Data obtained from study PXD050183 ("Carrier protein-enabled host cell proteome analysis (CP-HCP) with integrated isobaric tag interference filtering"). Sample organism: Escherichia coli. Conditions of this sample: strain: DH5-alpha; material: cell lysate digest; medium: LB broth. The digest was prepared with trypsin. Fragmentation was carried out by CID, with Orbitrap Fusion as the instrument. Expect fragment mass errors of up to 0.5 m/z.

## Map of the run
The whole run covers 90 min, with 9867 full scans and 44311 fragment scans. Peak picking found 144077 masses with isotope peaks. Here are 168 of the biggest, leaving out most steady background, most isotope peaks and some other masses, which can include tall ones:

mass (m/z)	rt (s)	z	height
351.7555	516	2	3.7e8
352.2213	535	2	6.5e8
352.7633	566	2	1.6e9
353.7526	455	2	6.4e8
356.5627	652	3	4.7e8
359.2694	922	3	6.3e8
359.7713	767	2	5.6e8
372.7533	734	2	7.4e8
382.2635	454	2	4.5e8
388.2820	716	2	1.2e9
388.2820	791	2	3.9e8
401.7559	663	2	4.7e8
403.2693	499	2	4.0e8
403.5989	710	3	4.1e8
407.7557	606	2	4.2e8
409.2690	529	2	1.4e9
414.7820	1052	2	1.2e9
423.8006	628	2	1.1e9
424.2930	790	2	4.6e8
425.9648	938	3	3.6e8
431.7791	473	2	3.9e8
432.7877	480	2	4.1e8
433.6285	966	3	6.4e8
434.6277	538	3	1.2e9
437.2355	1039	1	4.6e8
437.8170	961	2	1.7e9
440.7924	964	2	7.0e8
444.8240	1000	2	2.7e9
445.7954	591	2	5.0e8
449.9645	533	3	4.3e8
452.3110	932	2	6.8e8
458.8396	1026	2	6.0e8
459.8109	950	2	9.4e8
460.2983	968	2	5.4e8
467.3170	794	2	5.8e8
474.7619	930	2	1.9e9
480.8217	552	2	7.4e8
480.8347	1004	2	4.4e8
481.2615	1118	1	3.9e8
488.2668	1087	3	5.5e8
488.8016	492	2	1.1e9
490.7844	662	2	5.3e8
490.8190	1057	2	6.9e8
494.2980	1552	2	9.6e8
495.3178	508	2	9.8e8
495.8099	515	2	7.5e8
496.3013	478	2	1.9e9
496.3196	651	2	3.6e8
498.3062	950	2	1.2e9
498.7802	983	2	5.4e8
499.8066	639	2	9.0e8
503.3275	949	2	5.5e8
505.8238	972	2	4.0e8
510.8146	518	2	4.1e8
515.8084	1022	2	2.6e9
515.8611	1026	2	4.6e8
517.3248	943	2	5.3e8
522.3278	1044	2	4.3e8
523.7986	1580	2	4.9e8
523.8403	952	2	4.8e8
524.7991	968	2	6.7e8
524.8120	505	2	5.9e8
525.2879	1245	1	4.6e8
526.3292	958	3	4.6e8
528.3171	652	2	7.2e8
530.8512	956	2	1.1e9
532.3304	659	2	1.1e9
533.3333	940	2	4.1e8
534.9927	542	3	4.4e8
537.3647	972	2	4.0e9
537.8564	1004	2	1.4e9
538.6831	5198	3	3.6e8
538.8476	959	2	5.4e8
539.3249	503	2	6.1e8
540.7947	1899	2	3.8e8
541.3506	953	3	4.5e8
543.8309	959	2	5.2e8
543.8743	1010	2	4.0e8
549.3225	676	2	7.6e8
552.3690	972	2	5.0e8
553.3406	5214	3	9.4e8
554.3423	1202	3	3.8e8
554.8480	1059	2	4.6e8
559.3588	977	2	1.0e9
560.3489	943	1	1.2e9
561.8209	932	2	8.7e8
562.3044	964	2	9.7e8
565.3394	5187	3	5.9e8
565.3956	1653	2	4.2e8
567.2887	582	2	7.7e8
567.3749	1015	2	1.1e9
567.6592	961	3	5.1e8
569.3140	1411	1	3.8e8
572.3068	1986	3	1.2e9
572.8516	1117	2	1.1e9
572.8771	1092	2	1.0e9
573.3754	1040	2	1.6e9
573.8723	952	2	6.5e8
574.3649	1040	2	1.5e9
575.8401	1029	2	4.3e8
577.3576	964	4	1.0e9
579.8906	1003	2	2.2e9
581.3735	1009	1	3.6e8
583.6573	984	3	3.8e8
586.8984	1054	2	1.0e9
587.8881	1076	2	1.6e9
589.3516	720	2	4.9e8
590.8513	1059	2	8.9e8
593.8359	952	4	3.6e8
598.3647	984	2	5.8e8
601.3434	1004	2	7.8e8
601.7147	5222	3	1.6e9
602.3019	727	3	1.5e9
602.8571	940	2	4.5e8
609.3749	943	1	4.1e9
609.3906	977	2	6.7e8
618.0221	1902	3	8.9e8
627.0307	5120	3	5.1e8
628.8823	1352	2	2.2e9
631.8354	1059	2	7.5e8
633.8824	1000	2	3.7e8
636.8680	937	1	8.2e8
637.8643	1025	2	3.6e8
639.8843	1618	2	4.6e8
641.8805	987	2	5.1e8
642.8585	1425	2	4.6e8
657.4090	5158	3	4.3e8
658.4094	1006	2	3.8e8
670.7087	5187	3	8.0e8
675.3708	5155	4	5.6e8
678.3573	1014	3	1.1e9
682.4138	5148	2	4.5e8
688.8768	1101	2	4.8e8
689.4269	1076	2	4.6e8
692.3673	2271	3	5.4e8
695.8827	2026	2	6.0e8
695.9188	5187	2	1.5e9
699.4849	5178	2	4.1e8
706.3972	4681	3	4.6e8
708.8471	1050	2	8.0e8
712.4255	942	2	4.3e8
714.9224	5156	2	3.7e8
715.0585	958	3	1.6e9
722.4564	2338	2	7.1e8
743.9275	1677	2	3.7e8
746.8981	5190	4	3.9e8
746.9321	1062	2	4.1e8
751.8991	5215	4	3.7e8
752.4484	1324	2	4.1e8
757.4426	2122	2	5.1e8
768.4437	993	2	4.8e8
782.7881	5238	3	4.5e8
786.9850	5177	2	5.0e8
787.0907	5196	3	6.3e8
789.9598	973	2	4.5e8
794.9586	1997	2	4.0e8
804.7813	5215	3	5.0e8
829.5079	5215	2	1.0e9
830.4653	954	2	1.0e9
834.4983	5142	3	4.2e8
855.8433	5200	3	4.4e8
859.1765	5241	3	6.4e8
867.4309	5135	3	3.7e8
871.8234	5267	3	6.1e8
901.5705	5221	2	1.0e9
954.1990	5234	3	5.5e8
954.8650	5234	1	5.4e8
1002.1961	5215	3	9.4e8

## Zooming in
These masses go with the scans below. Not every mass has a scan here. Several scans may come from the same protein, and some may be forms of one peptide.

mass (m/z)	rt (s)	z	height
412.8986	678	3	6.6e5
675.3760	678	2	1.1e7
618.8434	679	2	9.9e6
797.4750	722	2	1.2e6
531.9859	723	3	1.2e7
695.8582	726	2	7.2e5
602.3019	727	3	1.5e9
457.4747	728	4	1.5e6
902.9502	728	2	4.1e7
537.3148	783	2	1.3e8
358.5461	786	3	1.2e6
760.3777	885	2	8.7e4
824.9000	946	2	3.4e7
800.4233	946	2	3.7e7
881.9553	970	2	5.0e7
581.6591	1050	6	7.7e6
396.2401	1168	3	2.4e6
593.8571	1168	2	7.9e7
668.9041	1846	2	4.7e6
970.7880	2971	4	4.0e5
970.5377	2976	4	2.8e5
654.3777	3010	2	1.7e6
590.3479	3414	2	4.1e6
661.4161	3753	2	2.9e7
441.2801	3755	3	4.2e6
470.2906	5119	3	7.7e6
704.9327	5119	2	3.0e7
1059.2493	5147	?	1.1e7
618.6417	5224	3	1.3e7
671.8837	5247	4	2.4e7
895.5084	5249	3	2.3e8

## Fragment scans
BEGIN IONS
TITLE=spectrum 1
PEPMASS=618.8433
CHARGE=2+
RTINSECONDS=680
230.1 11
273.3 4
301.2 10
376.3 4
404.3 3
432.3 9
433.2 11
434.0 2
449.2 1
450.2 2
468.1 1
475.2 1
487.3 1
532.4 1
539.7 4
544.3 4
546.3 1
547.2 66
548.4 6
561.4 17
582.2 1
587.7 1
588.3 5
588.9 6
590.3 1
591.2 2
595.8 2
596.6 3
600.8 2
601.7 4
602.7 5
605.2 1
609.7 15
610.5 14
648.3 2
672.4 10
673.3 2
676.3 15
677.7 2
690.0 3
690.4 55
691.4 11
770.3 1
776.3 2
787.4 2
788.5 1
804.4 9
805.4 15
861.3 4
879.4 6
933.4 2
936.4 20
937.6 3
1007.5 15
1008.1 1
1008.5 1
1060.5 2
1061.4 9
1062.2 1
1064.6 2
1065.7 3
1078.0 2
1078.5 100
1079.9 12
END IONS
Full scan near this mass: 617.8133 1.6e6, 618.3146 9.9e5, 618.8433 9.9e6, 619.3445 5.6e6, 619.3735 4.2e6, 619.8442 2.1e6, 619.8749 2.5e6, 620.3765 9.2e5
Best match: (+229.16)-AMDEQGK(+229.16) (almost certain, 99%)
Source protein: DNA-binding protein H-NS (hns, P0ACG0)
What each peak is: a1 at 273.3; b1 at 301.2; y1 at 376.3; a2 at 404.3; b2 at 432.3; y2 at 433.2; y2 isotope at 434.0; y3-NH3 at 544.3; b3 at 547.2; y3 at 561.4; p-H2O²⁺ at 609.7; y4-H2O at 672.4; y4-H2O isotope at 673.3; b4 at 676.3; y4 at 690.4; y4 isotope at 691.4; b5 at 804.4; y5 at 805.4; b6 at 861.3; y6 at 936.4; y6 isotope at 937.6

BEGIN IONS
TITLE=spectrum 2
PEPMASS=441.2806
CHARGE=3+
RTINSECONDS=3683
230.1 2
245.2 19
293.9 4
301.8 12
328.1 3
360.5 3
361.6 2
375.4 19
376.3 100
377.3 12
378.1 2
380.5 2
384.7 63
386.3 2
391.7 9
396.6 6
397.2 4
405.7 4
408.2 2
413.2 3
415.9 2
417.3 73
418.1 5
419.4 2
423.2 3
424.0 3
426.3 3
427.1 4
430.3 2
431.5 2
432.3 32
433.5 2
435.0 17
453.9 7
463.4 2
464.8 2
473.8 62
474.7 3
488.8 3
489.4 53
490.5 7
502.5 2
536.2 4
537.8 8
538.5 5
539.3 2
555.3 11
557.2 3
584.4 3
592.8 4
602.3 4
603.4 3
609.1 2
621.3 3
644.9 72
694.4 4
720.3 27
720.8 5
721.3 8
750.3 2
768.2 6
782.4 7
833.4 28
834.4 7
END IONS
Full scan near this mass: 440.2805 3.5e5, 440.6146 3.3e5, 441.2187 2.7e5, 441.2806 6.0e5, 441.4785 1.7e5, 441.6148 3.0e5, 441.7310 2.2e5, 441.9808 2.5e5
Best match: (+229.16)-LDDFLIK(+229.16) (almost certain, 98%)
Source protein: DNA-binding protein H-NS (hns, P0ACG0)
What each peak is: y2²⁺ at 245.2; y3²⁺ at 301.8; y4²⁺ at 375.4; y1 at 376.3; y1 isotope at 377.3; b5²⁺ at 417.3; a2 at 430.3; b6²⁺ at 473.8; y2 at 489.4; b3-H2O at 555.3; b4 at 720.3; b5 at 833.4; b5 isotope at 834.4

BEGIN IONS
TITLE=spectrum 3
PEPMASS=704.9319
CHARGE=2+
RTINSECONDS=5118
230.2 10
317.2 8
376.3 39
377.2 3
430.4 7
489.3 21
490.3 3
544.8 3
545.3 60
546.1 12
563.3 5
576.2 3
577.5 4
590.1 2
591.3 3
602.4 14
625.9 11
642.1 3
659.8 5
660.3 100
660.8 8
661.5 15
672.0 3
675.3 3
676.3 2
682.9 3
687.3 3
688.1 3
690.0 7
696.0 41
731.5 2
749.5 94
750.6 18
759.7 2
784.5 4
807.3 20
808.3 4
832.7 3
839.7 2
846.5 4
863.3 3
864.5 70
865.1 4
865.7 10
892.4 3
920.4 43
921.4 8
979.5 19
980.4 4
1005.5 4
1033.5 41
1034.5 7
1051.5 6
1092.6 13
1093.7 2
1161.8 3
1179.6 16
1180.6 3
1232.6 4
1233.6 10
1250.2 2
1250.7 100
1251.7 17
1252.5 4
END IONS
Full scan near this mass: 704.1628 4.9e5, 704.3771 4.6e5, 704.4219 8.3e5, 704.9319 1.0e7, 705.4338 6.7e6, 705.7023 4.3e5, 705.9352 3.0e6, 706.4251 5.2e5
Compared with scan 2, the neutral mass is about 87.03 Da heavier. The peaks in common include that scan's y1 and y2. Moved by the same mass: scan 2's b4 to 807.3 (b5 here), b5 to 920.4 (b6 here).
Best match: (+229.16)-SLDDFLIK(+229.16) (almost certain, 99%)
Source protein: DNA-binding protein H-NS (hns, P0ACG0)
What each peak is: b1 at 317.2; y1 at 376.3; y1 isotope at 377.2; b2 at 430.4; y2 at 489.3; b3 at 545.3; b3 isotope at 546.1; y3 at 602.4; b4 at 660.3; p-H2O²⁺ at 696.0; y4-H2O at 731.5; y4 at 749.5; y4 isotope at 750.6; b5 at 807.3; b5 isotope at 808.3; y5-H2O at 846.5; y5 at 864.5; a6 at 892.4; b6 at 920.4; b6 isotope at 921.4; y6 at 979.5; y6 isotope at 980.4; b7 at 1033.5; b7 isotope at 1034.5; y7 at 1092.6; y7 isotope at 1093.7

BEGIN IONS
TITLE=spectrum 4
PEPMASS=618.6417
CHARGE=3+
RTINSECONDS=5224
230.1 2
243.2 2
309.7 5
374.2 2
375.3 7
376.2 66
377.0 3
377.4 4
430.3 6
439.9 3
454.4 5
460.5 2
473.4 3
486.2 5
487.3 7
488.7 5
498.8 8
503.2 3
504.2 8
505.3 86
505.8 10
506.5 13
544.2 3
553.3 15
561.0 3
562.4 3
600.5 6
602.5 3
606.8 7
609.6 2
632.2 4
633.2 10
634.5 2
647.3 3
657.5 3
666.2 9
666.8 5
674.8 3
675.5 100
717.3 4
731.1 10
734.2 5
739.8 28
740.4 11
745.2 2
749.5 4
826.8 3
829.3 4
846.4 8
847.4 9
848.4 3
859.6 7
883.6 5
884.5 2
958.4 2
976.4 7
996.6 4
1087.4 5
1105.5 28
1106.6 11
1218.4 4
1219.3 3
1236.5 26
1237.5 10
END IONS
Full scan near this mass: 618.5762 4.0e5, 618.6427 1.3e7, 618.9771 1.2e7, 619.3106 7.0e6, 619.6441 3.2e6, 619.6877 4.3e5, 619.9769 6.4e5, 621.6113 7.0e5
Best match: EC(+57.02)TLETLEEMLEK(+229.16) (almost certain, 99%)
Source protein: DNA-binding protein H-NS (hns, P0ACG0)
What each peak is: y3²⁺ at 309.7; y4²⁺ at 375.3; y1 at 376.2; b4-H2O at 486.2; y2-H2O at 487.3; b8²⁺ at 488.7; y2 at 505.3; b9-H2O²⁺ at 544.2; b9²⁺ at 553.3; y7²⁺ at 561.0; b5 at 633.2; b11-H2O²⁺ at 666.2; b11²⁺ at 675.5; b6 at 734.2; b12²⁺ at 739.8; y4 at 749.5; b7 at 847.4; b7 isotope at 848.4; b8-H2O at 958.4; b8 at 976.4; b9-H2O at 1087.4; b9 at 1105.5; b9 isotope at 1106.6; b10-H2O at 1218.4; b10-H2O isotope at 1219.3; b10 at 1236.5; b10 isotope at 1237.5

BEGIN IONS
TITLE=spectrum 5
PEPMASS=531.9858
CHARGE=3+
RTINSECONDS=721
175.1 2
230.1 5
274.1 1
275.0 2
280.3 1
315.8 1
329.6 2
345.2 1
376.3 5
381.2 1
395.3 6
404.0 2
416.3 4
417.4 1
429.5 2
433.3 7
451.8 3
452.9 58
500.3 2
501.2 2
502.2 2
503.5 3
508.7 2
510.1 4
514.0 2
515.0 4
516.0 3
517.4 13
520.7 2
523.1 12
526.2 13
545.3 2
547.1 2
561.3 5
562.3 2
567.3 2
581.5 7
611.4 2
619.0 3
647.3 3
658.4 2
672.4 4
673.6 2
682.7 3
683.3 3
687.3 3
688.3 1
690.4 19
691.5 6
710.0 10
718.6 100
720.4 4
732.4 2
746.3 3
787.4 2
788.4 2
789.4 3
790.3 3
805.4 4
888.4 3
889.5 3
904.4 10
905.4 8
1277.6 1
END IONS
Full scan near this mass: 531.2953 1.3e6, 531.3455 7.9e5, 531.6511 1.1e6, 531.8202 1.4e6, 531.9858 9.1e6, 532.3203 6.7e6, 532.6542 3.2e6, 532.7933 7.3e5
Relative to scan 1, the neutral mass is about 357.26 Da heavier. The peaks in common include scan 1's y1, y2, y3, y4 and y5. Shifted by that mass: that scan's b1 to 658.4 (b2 here), b2 to 789.4 (b3 here), b3 to 904.4 (b4 here).
Best match: (+229.16)-K(+229.16)AMDEQGK(+229.16) (almost certain, 99%)
Source protein: DNA-binding protein H-NS (hns, P0ACG0)
What each peak is: y1 at 376.3; b3²⁺ at 395.3; y2 at 433.3; b4²⁺ at 452.9; b5²⁺ at 517.4; p-H2O³⁺ at 526.2; y3 at 561.3; y3 isotope at 562.3; b6²⁺ at 581.5; b2 at 658.4; y4-H2O at 672.4; y4 at 690.4; y4 isotope at 691.5; y5-NH3 at 788.4; b3 at 789.4; y5 at 805.4; b4 at 904.4

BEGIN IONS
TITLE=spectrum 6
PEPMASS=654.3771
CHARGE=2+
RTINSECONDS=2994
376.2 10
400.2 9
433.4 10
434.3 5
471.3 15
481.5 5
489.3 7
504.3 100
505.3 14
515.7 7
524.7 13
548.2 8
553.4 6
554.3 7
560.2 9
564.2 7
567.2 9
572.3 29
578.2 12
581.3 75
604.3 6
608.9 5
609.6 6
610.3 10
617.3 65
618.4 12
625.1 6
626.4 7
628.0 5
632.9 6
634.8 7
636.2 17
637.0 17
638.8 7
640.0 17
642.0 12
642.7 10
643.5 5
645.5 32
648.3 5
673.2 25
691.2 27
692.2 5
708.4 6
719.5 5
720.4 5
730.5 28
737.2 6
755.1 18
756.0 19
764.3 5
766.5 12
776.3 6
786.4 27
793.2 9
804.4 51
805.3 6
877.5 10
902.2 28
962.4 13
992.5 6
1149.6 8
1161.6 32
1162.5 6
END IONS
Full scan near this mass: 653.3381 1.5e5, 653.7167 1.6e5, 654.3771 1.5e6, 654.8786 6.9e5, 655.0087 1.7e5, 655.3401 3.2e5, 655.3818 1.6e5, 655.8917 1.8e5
Best match: SLDDFLIK(+229.16)Q (almost certain, 99%)
Source protein: DNA-binding protein H-NS (hns, P0ACG0)
What each peak is: y2 at 504.3; y2 isotope at 505.3; y7²⁺ at 554.3; b5-H2O at 560.2; b5 at 578.2; b8²⁺ at 581.3; y3 at 617.3; y3 isotope at 618.4; p-H2O²⁺ at 645.5; b6-H2O at 673.2; b6 at 691.2; b6 isotope at 692.2; y4 at 730.5; a7 at 776.3; b7-H2O at 786.4; b7 at 804.4; b7 isotope at 805.3; y5 at 877.5; y6 at 992.5; b8 at 1161.6; b8 isotope at 1162.5

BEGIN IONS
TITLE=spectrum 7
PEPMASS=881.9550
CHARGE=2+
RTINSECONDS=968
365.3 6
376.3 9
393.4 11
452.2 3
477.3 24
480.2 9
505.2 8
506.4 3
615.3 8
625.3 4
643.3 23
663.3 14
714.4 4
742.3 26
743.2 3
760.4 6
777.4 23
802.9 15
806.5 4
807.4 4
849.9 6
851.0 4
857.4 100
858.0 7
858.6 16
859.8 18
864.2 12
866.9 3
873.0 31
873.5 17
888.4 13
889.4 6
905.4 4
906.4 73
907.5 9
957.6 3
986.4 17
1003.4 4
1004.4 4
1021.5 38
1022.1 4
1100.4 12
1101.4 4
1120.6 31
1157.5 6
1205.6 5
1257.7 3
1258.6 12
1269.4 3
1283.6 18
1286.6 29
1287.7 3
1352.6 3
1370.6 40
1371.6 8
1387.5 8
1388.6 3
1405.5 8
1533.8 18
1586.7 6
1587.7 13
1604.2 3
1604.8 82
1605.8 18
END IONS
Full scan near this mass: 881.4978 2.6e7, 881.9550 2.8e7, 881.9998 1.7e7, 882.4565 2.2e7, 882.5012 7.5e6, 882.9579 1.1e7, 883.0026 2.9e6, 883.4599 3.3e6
Best match: (+229.16)-YSYVDENGETK(+229.16) (almost certain, 99%)
Source protein: DNA-binding protein H-NS (hns, P0ACG0)
What each peak is: a1 at 365.3; y1 at 376.3; b1 at 393.4; a2 at 452.2; y2 at 477.3; b2 at 480.2; a3 at 615.3; b3-H2O at 625.3; b3 at 643.3; y4 at 663.3; a4 at 714.4; b4 at 742.3; b4 isotope at 743.2; y5-NH3 at 760.4; y5 at 777.4; b5 at 857.4; p-H2O²⁺ at 873.0; y6-H2O at 888.4; y6 at 906.4; y6 isotope at 907.5; b6 at 986.4; y7-H2O at 1003.4; y7 at 1021.5; b7 at 1100.4; b7 isotope at 1101.4; y8 at 1120.6; b8 at 1157.5; y9 at 1283.6; b9 at 1286.6; b9 isotope at 1287.7; y10-H2O at 1352.6; y10 at 1370.6; y10 isotope at 1371.6; b10 at 1387.5; b10 isotope at 1388.6

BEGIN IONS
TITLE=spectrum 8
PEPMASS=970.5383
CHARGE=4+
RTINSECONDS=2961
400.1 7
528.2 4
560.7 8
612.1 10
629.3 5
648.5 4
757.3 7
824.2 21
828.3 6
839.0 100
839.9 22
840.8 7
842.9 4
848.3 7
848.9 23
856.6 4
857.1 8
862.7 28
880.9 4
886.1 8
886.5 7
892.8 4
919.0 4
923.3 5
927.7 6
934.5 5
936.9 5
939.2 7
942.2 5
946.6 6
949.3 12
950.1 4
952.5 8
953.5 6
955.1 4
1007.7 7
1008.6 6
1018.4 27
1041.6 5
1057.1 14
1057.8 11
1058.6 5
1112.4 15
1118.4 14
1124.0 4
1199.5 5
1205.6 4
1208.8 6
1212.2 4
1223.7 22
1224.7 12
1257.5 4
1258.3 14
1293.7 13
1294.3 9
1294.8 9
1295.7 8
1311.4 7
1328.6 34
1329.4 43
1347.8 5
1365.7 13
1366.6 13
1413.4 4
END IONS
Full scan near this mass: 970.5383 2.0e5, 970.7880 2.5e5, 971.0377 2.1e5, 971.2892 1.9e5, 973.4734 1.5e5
Best match: (+229.16)-FEVGTK(+229.16)PVTQTPQAAVTSNVAAPAQVAQTQPQR (highly likely, 90%)
Source protein: Chromosomal replication initiator protein DnaA (dnaA, P03004)
What each peak is: y3 at 400.1; b6²⁺ at 560.7; y5-NH3 or y11²⁺ at 612.1; y5 at 629.3; y6 at 757.3; b11²⁺ at 824.2; y7 at 828.3; b15²⁺ at 1007.7; b16²⁺ at 1057.1; y11-H2O at 1205.6; y11 at 1223.7; y11 isotope at 1224.7; b21²⁺ at 1293.7; b22²⁺ at 1328.6; y13 at 1365.7; y13 isotope at 1366.6

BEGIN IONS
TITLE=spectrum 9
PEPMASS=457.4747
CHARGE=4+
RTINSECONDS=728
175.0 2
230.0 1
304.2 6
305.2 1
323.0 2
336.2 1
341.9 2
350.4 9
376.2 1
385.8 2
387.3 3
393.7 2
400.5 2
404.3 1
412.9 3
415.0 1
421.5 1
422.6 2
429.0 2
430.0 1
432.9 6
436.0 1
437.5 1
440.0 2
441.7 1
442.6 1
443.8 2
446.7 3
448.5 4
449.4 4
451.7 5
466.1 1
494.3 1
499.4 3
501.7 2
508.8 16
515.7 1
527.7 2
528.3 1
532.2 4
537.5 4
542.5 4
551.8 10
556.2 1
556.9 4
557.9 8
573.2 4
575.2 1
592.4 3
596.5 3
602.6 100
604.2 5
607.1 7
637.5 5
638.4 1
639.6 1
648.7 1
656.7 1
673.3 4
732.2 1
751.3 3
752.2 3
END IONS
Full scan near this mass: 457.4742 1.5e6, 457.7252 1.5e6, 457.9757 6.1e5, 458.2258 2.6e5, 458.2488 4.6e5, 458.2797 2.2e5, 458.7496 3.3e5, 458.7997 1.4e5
Best match: (+229.16)-REEESAAAAEVEER and a sodium ion in place of a proton (+21.982 Da), position not fixed by the fragments (about even, 40%)
Source protein: DNA-binding protein H-NS (hns, P0ACG0), if the peptide is right
What each peak is: y1 at 175.0; y11²⁺ at 592.4; b10²⁺ at 637.5; b12²⁺ at 751.3

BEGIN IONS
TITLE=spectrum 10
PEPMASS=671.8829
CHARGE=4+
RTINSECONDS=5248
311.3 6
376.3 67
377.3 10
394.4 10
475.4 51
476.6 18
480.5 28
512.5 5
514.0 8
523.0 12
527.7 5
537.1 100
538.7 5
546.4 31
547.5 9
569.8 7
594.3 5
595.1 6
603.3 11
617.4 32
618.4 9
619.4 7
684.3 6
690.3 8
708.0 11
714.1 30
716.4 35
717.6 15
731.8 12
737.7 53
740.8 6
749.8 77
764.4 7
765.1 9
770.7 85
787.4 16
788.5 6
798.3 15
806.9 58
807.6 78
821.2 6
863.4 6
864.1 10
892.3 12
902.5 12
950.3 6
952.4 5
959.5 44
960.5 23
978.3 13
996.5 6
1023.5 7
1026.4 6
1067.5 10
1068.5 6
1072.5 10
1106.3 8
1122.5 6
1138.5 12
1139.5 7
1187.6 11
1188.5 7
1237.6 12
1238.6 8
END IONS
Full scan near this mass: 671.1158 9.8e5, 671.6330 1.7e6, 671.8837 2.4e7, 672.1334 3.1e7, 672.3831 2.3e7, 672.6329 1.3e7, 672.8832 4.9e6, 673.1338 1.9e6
Best match: (+229.16)-EMLIADGIDPNELLNSLAAVK(+229.16) (almost certain, 99%)
Source protein: DNA-binding protein H-NS (hns, P0ACG0)
What each peak is: y1 at 376.3; y1 isotope at 377.3; b5²⁺ at 394.4; y2 at 475.4; b7²⁺ at 480.5; y8²⁺ at 523.0; y3 at 546.4; y3 isotope at 547.5; b3 at 603.3; y4 at 617.4; y4 isotope at 618.4; b4 at 716.4; b4 isotope at 717.6; y12²⁺ at 749.8; b12²⁺ at 764.4; b5 at 787.4; b5 isotope at 788.5; y13²⁺ at 806.9; y14²⁺ at 863.4; y15²⁺ at 892.3; b6 at 902.5; b7 at 959.5; b7 isotope at 960.5; b16²⁺ at 978.3; b8 at 1072.5; b9 at 1187.6; b9 isotope at 1188.5

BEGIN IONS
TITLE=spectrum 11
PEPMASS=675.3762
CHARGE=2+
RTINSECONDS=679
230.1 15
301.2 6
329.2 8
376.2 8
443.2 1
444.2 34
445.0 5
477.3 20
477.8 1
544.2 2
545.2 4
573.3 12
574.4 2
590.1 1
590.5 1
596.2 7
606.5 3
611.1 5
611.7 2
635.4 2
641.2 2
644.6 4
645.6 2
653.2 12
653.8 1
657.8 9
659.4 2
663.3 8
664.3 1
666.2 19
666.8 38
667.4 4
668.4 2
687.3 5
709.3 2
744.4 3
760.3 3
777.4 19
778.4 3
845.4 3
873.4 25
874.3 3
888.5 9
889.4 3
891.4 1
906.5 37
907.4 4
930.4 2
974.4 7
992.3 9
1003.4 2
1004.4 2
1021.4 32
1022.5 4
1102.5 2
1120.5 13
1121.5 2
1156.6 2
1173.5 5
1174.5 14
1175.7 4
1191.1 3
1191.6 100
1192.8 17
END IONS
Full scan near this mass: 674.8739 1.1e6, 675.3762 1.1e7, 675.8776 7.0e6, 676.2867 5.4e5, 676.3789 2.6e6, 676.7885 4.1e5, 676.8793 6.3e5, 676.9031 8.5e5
Relative to scan 7, the neutral mass is about 413.16 Da lighter. The peaks in common include that scan's y1, y2, y4, y5, y6 and y7. Moved by the same mass: that scan's b4 to 329.2 (b1 here), b5 to 444.2 (b2 here), b6 to 573.3 (b3 here), b7 to 687.3 (b4 here), b8 to 744.4 (b5 here).
Best match: (+229.16)-VDENGETK(+229.16) (almost certain, 99%)
Source protein: DNA-binding protein H-NS (hns, P0ACG0)
What each peak is: a1 at 301.2; b1 at 329.2; y1 at 376.2; b2 at 444.2; y2 at 477.3; a3 at 545.2; b3 at 573.3; b3 isotope at 574.4; y3 at 606.5; y4 at 663.3; y4 isotope at 664.3; p-H2O²⁺ at 666.8; b4 at 687.3; b5 at 744.4; y5-NH3 at 760.3; y5 at 777.4; y5 isotope at 778.4; a6 at 845.4; b6 at 873.4; b6 isotope at 874.3; y6-H2O at 888.5; y6 at 906.5; y6 isotope at 907.4; b7 at 974.4; y7-H2O at 1003.4; y7 at 1021.4; y7 isotope at 1022.5

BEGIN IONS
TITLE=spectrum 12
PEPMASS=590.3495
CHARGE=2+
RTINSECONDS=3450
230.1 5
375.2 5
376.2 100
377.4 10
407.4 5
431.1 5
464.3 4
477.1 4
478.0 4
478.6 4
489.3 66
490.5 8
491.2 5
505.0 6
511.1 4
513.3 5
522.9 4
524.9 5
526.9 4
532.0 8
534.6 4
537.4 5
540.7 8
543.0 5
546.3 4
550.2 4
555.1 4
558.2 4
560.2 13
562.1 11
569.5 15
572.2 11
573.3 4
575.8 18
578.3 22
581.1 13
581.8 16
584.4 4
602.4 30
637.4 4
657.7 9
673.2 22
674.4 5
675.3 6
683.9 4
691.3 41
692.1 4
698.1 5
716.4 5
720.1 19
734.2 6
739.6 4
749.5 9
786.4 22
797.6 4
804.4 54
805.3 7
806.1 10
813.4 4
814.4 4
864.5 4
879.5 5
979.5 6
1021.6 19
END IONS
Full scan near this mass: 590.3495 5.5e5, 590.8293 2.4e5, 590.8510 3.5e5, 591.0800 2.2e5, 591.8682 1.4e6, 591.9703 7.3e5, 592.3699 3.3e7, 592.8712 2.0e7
Compared with scan 3, this peptide measures about 229.16 Da lighter. Recurring here: that scan's y1, y2, y3, y4, y5 and y6. Shifted by that mass: scan 3's b4 to 431.1, b5 to 578.3, b6 to 691.3, b7 to 804.4.
Best match: SLDDFLIK(+229.16) (almost certain, 99%)
Source protein: DNA-binding protein H-NS (hns, P0ACG0)
What each peak is: y4²⁺ at 375.2; y1 at 376.2; y1 isotope at 377.4; b4 at 431.1; y2 at 489.3; y2 isotope at 490.5; a5 at 550.2; b5-H2O at 560.2; b5 at 578.3; p-H2O²⁺ at 581.1; y3-H2O at 584.4; y3 at 602.4; b6-H2O at 673.2; b6-H2O isotope at 674.4; b6 at 691.3; b6 isotope at 692.1; y4 at 749.5; b7-H2O at 786.4; b7 at 804.4; b7 isotope at 805.3; y5 at 864.5; y6 at 979.5

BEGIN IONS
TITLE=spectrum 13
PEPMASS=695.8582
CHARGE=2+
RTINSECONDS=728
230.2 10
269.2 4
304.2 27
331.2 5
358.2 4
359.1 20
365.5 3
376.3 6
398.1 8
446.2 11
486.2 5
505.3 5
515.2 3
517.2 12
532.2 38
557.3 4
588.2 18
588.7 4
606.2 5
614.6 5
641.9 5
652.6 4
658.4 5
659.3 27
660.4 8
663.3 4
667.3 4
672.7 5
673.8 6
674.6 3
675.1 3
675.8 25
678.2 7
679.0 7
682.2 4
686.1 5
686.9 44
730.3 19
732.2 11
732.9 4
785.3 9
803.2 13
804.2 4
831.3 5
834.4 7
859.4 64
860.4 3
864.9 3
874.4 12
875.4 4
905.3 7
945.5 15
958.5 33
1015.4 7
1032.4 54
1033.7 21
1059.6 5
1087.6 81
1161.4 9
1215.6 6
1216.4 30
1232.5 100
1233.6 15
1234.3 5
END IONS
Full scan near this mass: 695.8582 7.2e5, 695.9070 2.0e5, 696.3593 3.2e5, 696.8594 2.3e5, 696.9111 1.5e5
Best match: (+229.16)-ESAAAAEVEER (almost certain, 99%)
Source protein: DNA-binding protein H-NS (hns, P0ACG0)
What each peak is: y2 at 304.2; b1 at 359.1; b2 at 446.2; y4-NH3 at 515.2; b3 at 517.2; y4 at 532.2; b4 at 588.2; b5 at 659.3; b5 isotope at 660.4; p-H2O²⁺ at 686.9; b6 at 730.3; y6 at 732.2; y7-H2O at 785.3; y7 at 803.2; y7 isotope at 804.2; b7 at 859.4; b7 isotope at 860.4; y8 at 874.4; y8 isotope at 875.4; y9 at 945.5; b8 at 958.5; y10-NH3 at 1015.4; y10 at 1032.4; a9 at 1059.6; b9 at 1087.6; b10 at 1216.4

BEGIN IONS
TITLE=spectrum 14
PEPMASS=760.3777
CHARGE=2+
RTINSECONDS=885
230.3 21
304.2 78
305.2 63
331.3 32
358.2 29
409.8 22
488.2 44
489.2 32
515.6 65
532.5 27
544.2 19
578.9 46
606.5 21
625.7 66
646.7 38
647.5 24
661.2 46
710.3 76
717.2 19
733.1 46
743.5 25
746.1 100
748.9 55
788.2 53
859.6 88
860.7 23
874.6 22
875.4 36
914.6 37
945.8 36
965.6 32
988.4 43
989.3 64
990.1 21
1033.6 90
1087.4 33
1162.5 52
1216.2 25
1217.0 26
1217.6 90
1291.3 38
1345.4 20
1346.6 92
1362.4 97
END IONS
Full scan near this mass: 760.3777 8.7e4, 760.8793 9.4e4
Relative to scan 13, this peptide measures about 129.04 Da heavier. Recurring here: scan 13's y2, y4 and y8. Shifted by that mass: that scan's b1 to 488.2 (b2 here), b4 to 717.2 (b5 here), b5 to 788.2 (b6 here), b6 to 859.6 (b7 here), b7 to 988.4 (b8 here).
Best match: (+229.16)-EESAAAAEVEER (almost certain, 99%)
Source protein: DNA-binding protein H-NS (hns, P0ACG0)
What each peak is: y2 at 304.2; a1 at 331.3; b2 at 488.2; y4 at 532.5; y5 at 661.2; b5 at 717.2; b6 at 788.2; b7 at 859.6; b7 isotope at 860.7; y8 at 874.6; b8 at 988.4; b9 at 1087.4; b11 at 1345.4

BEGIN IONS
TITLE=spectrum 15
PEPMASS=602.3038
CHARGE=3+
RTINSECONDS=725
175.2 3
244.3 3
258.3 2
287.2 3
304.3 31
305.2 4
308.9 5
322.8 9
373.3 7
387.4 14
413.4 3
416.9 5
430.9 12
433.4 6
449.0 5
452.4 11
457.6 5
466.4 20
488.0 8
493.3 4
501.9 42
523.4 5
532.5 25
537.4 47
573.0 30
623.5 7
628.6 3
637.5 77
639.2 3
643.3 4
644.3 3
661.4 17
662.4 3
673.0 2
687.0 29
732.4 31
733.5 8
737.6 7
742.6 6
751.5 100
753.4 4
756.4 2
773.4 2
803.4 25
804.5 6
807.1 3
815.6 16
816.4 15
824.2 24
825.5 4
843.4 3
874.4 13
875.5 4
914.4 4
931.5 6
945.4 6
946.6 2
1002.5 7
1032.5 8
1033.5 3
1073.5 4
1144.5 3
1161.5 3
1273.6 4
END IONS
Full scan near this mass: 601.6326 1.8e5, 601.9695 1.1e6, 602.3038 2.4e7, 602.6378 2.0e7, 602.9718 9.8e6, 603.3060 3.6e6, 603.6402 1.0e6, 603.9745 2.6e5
Relative to scan 14, this peptide measures about 285.15 Da heavier. The peaks in common include scan 14's y2, y4, y5 and y8. Moved by the same mass: that scan's b2 to 773.4 (b4 here), b5 to 1002.5 (b7 here), b6 to 1073.5 (b8 here).
Best match: (+229.16)-REEESAAAAEVEER (almost certain, 99%)
Source protein: DNA-binding protein H-NS (hns, P0ACG0)
What each peak is: y1 at 175.2; b2²⁺ at 258.3; y2-NH3 at 287.2; y2 at 304.3; b3²⁺ at 322.8; b4²⁺ at 387.4; b5²⁺ at 430.9; b6²⁺ at 466.4; b7²⁺ at 501.9; y4 at 532.5; b8²⁺ at 537.4; b9²⁺ at 573.0; b10²⁺ at 637.5; y5-H2O at 643.3; y5 at 661.4; y5 isotope at 662.4; b11²⁺ at 687.0; y6 at 732.4; y6 isotope at 733.5; b12²⁺ at 751.5; b4-NH3 at 756.4; b4 at 773.4; y7 at 803.4; y7 isotope at 804.5; b13²⁺ at 815.6; b5-NH3 at 843.4; y8 at 874.4; y8 isotope at 875.5; b6-NH3 at 914.4; b6 at 931.5; y9 at 945.4; y9 isotope at 946.6; b7 at 1002.5; y10 at 1032.5; y10 isotope at 1033.5; b8 at 1073.5; y11 at 1161.5

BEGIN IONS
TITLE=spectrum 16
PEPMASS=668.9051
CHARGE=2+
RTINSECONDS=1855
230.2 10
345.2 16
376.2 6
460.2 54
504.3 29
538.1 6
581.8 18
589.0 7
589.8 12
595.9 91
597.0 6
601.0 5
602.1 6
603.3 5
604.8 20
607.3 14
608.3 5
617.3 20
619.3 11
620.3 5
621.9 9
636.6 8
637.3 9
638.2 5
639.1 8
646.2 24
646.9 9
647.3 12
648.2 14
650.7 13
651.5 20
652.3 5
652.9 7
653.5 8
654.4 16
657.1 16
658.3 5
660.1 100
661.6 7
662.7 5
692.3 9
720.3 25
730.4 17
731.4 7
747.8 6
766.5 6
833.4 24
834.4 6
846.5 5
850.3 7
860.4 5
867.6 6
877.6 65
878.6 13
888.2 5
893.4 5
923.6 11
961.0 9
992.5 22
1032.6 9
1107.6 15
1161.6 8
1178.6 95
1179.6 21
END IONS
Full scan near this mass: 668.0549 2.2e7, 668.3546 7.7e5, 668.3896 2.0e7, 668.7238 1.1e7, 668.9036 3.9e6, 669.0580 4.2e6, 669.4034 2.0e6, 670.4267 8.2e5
Relative to scan 6, the neutral mass is about 29.06 Da heavier. The peaks in common include that scan's y2, y3, y4, y5 and y6. Moved by the same mass, divided by the ion's charge: that scan's b5 to 607.3 (b3 here), b6 to 720.3 (b4 here), b7 to 833.4 (b5 here), b8²⁺ to 595.9 (b6²⁺ here).
Best match: (+229.16)-DDFLIK(+229.16)Q (almost certain, 99%)
Source protein: DNA-binding protein H-NS (hns, P0ACG0)
What each peak is: b1 at 345.2; b2 at 460.2; y2 at 504.3; b6²⁺ at 595.9; b3 at 607.3; b3 isotope at 608.3; y3 at 617.3; p-H2O²⁺ at 660.1; b4 at 720.3; y4 at 730.4; y4 isotope at 731.4; b5 at 833.4; b5 isotope at 834.4; y5 at 877.6; y5 isotope at 878.6; y6 at 992.5

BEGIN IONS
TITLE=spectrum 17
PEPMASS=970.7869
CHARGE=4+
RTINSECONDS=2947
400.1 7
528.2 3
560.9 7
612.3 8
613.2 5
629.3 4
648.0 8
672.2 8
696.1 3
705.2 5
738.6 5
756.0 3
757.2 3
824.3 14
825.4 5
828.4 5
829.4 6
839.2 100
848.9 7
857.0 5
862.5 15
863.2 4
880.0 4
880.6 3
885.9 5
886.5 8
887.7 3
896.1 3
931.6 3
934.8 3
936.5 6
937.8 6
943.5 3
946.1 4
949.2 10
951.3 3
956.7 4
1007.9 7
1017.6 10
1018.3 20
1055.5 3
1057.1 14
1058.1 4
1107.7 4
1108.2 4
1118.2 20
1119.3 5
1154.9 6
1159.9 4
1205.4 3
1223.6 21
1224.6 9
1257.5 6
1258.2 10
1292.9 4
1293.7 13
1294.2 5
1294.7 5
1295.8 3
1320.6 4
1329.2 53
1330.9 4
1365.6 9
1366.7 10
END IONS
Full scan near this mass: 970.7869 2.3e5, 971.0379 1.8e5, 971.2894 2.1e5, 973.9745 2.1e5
Compared with scan 8, this peptide measures about 0.99 Da heavier. The peaks in common include that scan's b16²⁺, b21²⁺, y3, y5, y6, y7, y11 and y13.
Best match: (+229.16)-FEVGTK(+229.16)PVTQTPQAAVTSN(+0.98)VAAPAQVAQTQPQR (about even, 60%); (+229.16)-FEVGTK(+229.16)PVTQTPQAAVTSNVAAPAQVAQTQPQR as its M+1 isotope (less likely, 20%)
Source protein: Chromosomal replication initiator protein DnaA (dnaA, P03004), if the peptide is right
What each peak is for the first candidate: y3 at 400.1; y5-NH3 or y11²⁺ at 612.3; y5 at 629.3; y12²⁺ at 648.0; y6 at 757.2; b11²⁺ at 824.3; y7 at 828.4; y9 at 1055.5; b16²⁺ at 1057.1; b17²⁺ at 1107.7; y11 at 1223.6; y11 isotope at 1224.6; b20²⁺ at 1258.2; b21²⁺ at 1293.7; b22²⁺ at 1329.2; y13 at 1365.6; y13 isotope at 1366.7

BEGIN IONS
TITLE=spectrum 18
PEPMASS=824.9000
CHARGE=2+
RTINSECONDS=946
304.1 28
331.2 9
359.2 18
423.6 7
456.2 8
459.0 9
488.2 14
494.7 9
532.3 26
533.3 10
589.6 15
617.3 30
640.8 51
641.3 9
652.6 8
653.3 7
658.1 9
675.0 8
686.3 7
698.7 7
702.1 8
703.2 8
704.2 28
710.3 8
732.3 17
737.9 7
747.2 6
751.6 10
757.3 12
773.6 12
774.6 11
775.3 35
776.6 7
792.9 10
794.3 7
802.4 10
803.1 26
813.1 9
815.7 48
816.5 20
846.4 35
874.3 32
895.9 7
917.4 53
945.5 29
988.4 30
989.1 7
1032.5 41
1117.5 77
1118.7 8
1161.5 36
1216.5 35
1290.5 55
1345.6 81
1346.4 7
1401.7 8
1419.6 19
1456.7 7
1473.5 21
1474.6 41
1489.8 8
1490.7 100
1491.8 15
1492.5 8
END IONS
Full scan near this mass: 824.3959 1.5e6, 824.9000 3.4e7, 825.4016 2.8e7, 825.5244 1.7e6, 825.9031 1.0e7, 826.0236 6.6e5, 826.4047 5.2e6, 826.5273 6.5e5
Relative to scan 14, the neutral mass is about 129.04 Da heavier. Recurring here: that scan's b2, y2, y4 and y8. Moved by the same mass: scan 14's b5 to 846.4 (b6 here), b6 to 917.4 (b7 here), b7 to 988.4 (b8 here), b8 to 1117.5 (b9 here), b9 to 1216.5 (b10 here).
Best match: (+229.16)-EEESAAAAEVEER (almost certain, 99%)
Source protein: DNA-binding protein H-NS (hns, P0ACG0)
What each peak is: y2 at 304.1; a1 at 331.2; b1 at 359.2; b2 at 488.2; y4 at 532.3; y4 isotope at 533.3; b3 at 617.3; b4-H2O at 686.3; b4 at 704.2; y6 at 732.3; a5 at 747.2; b5-H2O at 757.3; b5 at 775.3; p-H2O²⁺ at 815.7; b6 at 846.4; y8 at 874.3; b7 at 917.4; y9 at 945.5; b8 at 988.4; y10 at 1032.5; b9 at 1117.5; b9 isotope at 1118.7; y11 at 1161.5; b10 at 1216.5; y12 at 1290.5; b11 at 1345.6; b11 isotope at 1346.4; b12-H2O at 1456.7; b12 at 1474.6

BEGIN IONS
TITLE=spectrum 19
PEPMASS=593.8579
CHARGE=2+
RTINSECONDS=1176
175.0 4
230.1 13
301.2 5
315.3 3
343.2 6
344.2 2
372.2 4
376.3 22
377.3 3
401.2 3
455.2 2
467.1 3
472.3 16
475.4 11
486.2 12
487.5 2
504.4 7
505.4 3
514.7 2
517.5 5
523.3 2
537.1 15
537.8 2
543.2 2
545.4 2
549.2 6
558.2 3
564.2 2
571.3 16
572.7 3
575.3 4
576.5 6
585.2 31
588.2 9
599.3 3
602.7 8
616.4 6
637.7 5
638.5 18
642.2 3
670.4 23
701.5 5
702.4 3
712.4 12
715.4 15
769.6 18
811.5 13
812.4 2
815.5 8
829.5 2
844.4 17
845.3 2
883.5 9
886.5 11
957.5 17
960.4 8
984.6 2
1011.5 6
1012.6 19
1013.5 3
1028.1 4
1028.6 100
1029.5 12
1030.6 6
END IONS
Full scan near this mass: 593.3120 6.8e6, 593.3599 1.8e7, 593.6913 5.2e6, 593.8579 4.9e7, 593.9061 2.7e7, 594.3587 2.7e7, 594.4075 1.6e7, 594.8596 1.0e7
Best match: (+229.16)-LEVVVNER (almost certain, 99%)
Source protein: DNA-binding protein H-NS (hns, P0ACG0)
What each peak is: y1 at 175.0; a1 at 315.3; b1 at 343.2; y3-NH3 at 401.2; b2 at 472.3; b3 at 571.3; p-H2O²⁺ at 585.2; y5-NH3 at 599.3; y5 at 616.4; b4 at 670.4; y6 at 715.4; b5 at 769.6; y7 at 844.4; y7 isotope at 845.3; b6 at 883.5; a7 at 984.6; b7 at 1012.6; b7 isotope at 1013.5

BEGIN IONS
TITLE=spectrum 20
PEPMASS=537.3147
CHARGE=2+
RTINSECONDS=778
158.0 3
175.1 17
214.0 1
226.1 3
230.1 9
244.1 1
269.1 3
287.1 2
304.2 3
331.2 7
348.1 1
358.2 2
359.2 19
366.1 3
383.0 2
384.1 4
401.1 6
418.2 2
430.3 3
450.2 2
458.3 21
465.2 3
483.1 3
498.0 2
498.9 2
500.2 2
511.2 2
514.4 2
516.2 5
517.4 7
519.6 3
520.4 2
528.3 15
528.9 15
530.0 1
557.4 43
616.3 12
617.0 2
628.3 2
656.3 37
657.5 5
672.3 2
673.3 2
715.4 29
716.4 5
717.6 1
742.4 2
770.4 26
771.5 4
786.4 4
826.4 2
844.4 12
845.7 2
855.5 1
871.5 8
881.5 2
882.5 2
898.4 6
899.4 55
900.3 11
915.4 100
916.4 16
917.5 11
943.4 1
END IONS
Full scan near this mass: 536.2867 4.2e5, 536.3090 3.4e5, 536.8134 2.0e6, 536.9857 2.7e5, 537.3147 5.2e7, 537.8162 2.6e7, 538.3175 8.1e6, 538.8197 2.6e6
Compared with scan 19, this peptide measures about 113.09 Da lighter. Recurring here: that scan's y1, y5 and y6. Shifted by that mass: that scan's b2 to 359.2 (b1 here), b3 to 458.3 (b2 here), b4 to 557.4 (b3 here), b5 to 656.3 (b4 here), b6 to 770.4 (b5 here).
Best match: (+229.16)-EVVVNER (almost certain, 99%)
Source protein: DNA-binding protein H-NS (hns, P0ACG0)
What each peak is: y1-NH3 at 158.0; y1 at 175.1; y2-NH3 at 287.1; y2 at 304.2; a1 at 331.2; y6²⁺ at 358.2; b1 at 359.2; y3-NH3 at 401.1; y3 at 418.2; a2 at 430.3; b2 at 458.3; y4 at 517.4; p-H2O²⁺ at 528.3; b3 at 557.4; y5 at 616.3; b4 at 656.3; b4 isotope at 657.5; y6 at 715.4; y6 isotope at 716.4; b5 at 770.4; b5 isotope at 771.5; a6 at 871.5; b6 at 899.4; b6 isotope at 900.3

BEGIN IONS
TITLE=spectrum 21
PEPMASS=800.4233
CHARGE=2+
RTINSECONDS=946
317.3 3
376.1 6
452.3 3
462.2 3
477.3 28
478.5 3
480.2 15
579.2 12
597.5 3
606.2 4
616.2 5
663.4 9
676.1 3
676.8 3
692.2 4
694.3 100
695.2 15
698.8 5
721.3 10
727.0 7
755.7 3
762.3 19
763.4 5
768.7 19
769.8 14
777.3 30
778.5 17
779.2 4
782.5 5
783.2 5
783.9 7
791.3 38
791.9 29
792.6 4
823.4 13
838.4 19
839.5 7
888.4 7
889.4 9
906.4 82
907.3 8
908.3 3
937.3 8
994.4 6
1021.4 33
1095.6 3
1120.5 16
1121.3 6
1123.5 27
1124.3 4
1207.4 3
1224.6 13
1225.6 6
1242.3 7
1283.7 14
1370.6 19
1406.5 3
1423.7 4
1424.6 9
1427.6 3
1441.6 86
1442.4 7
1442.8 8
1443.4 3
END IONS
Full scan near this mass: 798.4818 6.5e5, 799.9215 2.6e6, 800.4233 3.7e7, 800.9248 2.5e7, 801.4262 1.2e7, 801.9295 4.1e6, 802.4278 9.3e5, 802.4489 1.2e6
Relative to scan 7, this peptide measures about 163.06 Da lighter. The peaks in common include that scan's y2, y4, y5, y6, y7, y8 and y9. Moved by the same mass: scan 7's b2 to 317.3 (b1 here), b3 to 480.2 (b2 here), b4 to 579.2 (b3 here), b5 to 694.3 (b4 here), b6 to 823.4 (b5 here).
Best match: (+229.16)-SYVDENGETK(+229.16) (almost certain, 99%)
Source protein: DNA-binding protein H-NS (hns, P0ACG0)
What each peak is: b1 at 317.3; a2 at 452.3; b2-H2O at 462.2; y2 at 477.3; b2 at 480.2; b3 at 579.2; y3 at 606.2; y4 at 663.4; b4 at 694.3; b4 isotope at 695.2; y5 at 777.3; y5 isotope at 778.5; p-H2O²⁺ at 791.3; b5 at 823.4; y6-H2O at 888.4; y6-NH3 at 889.4; y6 at 906.4; y6 isotope at 907.3; b6 at 937.3; b7 at 994.4; y7 at 1021.4; y8 at 1120.5; b8 at 1123.5; b9-NH3 at 1207.4; b9 at 1224.6; b9 isotope at 1225.6; y9 at 1283.7

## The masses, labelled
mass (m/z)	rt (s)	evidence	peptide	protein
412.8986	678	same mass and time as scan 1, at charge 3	(+229.16)-AMDEQGK(+229.16)	hns
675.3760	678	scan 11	(+229.16)-VDENGETK(+229.16)	hns
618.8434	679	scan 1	(+229.16)-AMDEQGK(+229.16)	hns
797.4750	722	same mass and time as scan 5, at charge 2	(+229.16)-K(+229.16)AMDEQGK(+229.16)	hns
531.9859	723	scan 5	(+229.16)-K(+229.16)AMDEQGK(+229.16)	hns
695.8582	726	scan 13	(+229.16)-ESAAAAEVEER	hns
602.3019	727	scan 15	(+229.16)-REEESAAAAEVEER	hns
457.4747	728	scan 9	(+229.16)-REEESAAAAEVEER with a sodium ion in place of a proton (+21.982 Da); the site is not settled (only a guess)	hns, if the peptide is right
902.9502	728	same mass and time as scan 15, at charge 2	(+229.16)-REEESAAAAEVEER	hns
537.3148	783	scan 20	(+229.16)-EVVVNER	hns
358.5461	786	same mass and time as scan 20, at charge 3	(+229.16)-EVVVNER	hns
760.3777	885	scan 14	(+229.16)-EESAAAAEVEER	hns
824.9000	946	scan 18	(+229.16)-EEESAAAAEVEER	hns
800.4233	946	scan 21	(+229.16)-SYVDENGETK(+229.16)	hns
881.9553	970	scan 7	(+229.16)-YSYVDENGETK(+229.16)	hns
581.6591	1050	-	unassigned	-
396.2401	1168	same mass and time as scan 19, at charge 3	(+229.16)-LEVVVNER	hns
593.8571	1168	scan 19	(+229.16)-LEVVVNER	hns
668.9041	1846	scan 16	(+229.16)-DDFLIK(+229.16)Q	hns
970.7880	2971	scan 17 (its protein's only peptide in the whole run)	(+229.16)-FEVGTK(+229.16)PVTQTPQAAVTSN(+0.98)VAAPAQVAQTQPQR (uncertain)	dnaA, if the peptide is right (rests on one peptide)
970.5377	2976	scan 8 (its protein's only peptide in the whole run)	(+229.16)-FEVGTK(+229.16)PVTQTPQAAVTSNVAAPAQVAQTQPQR	dnaA (rests on one peptide)
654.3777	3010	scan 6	SLDDFLIK(+229.16)Q	hns
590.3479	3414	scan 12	SLDDFLIK(+229.16)	hns
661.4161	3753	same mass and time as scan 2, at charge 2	(+229.16)-LDDFLIK(+229.16)	hns
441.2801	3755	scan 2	(+229.16)-LDDFLIK(+229.16)	hns
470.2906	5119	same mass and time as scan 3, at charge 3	(+229.16)-SLDDFLIK(+229.16)	hns
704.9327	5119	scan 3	(+229.16)-SLDDFLIK(+229.16)	hns
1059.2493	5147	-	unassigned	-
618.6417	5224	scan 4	EC(+57.02)TLETLEEMLEK(+229.16)	hns
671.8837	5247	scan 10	(+229.16)-EMLIADGIDPNELLNSLAAVK(+229.16)	hns
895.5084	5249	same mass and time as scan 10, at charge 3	(+229.16)-EMLIADGIDPNELLNSLAAVK(+229.16)	hns

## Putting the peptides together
- Scans 1, 2, 3, 4, 5, 6, 7, 10, 11, 12, 13, 14, 15, 16, 18, 19, 20 and 21: 17 peptides of DNA-binding protein H-NS (hns, P0ACG0). These scans cover residues 20-54, 63-83, 97-107 and 121-137 of its 137 residues. Scan 9 may belong here too.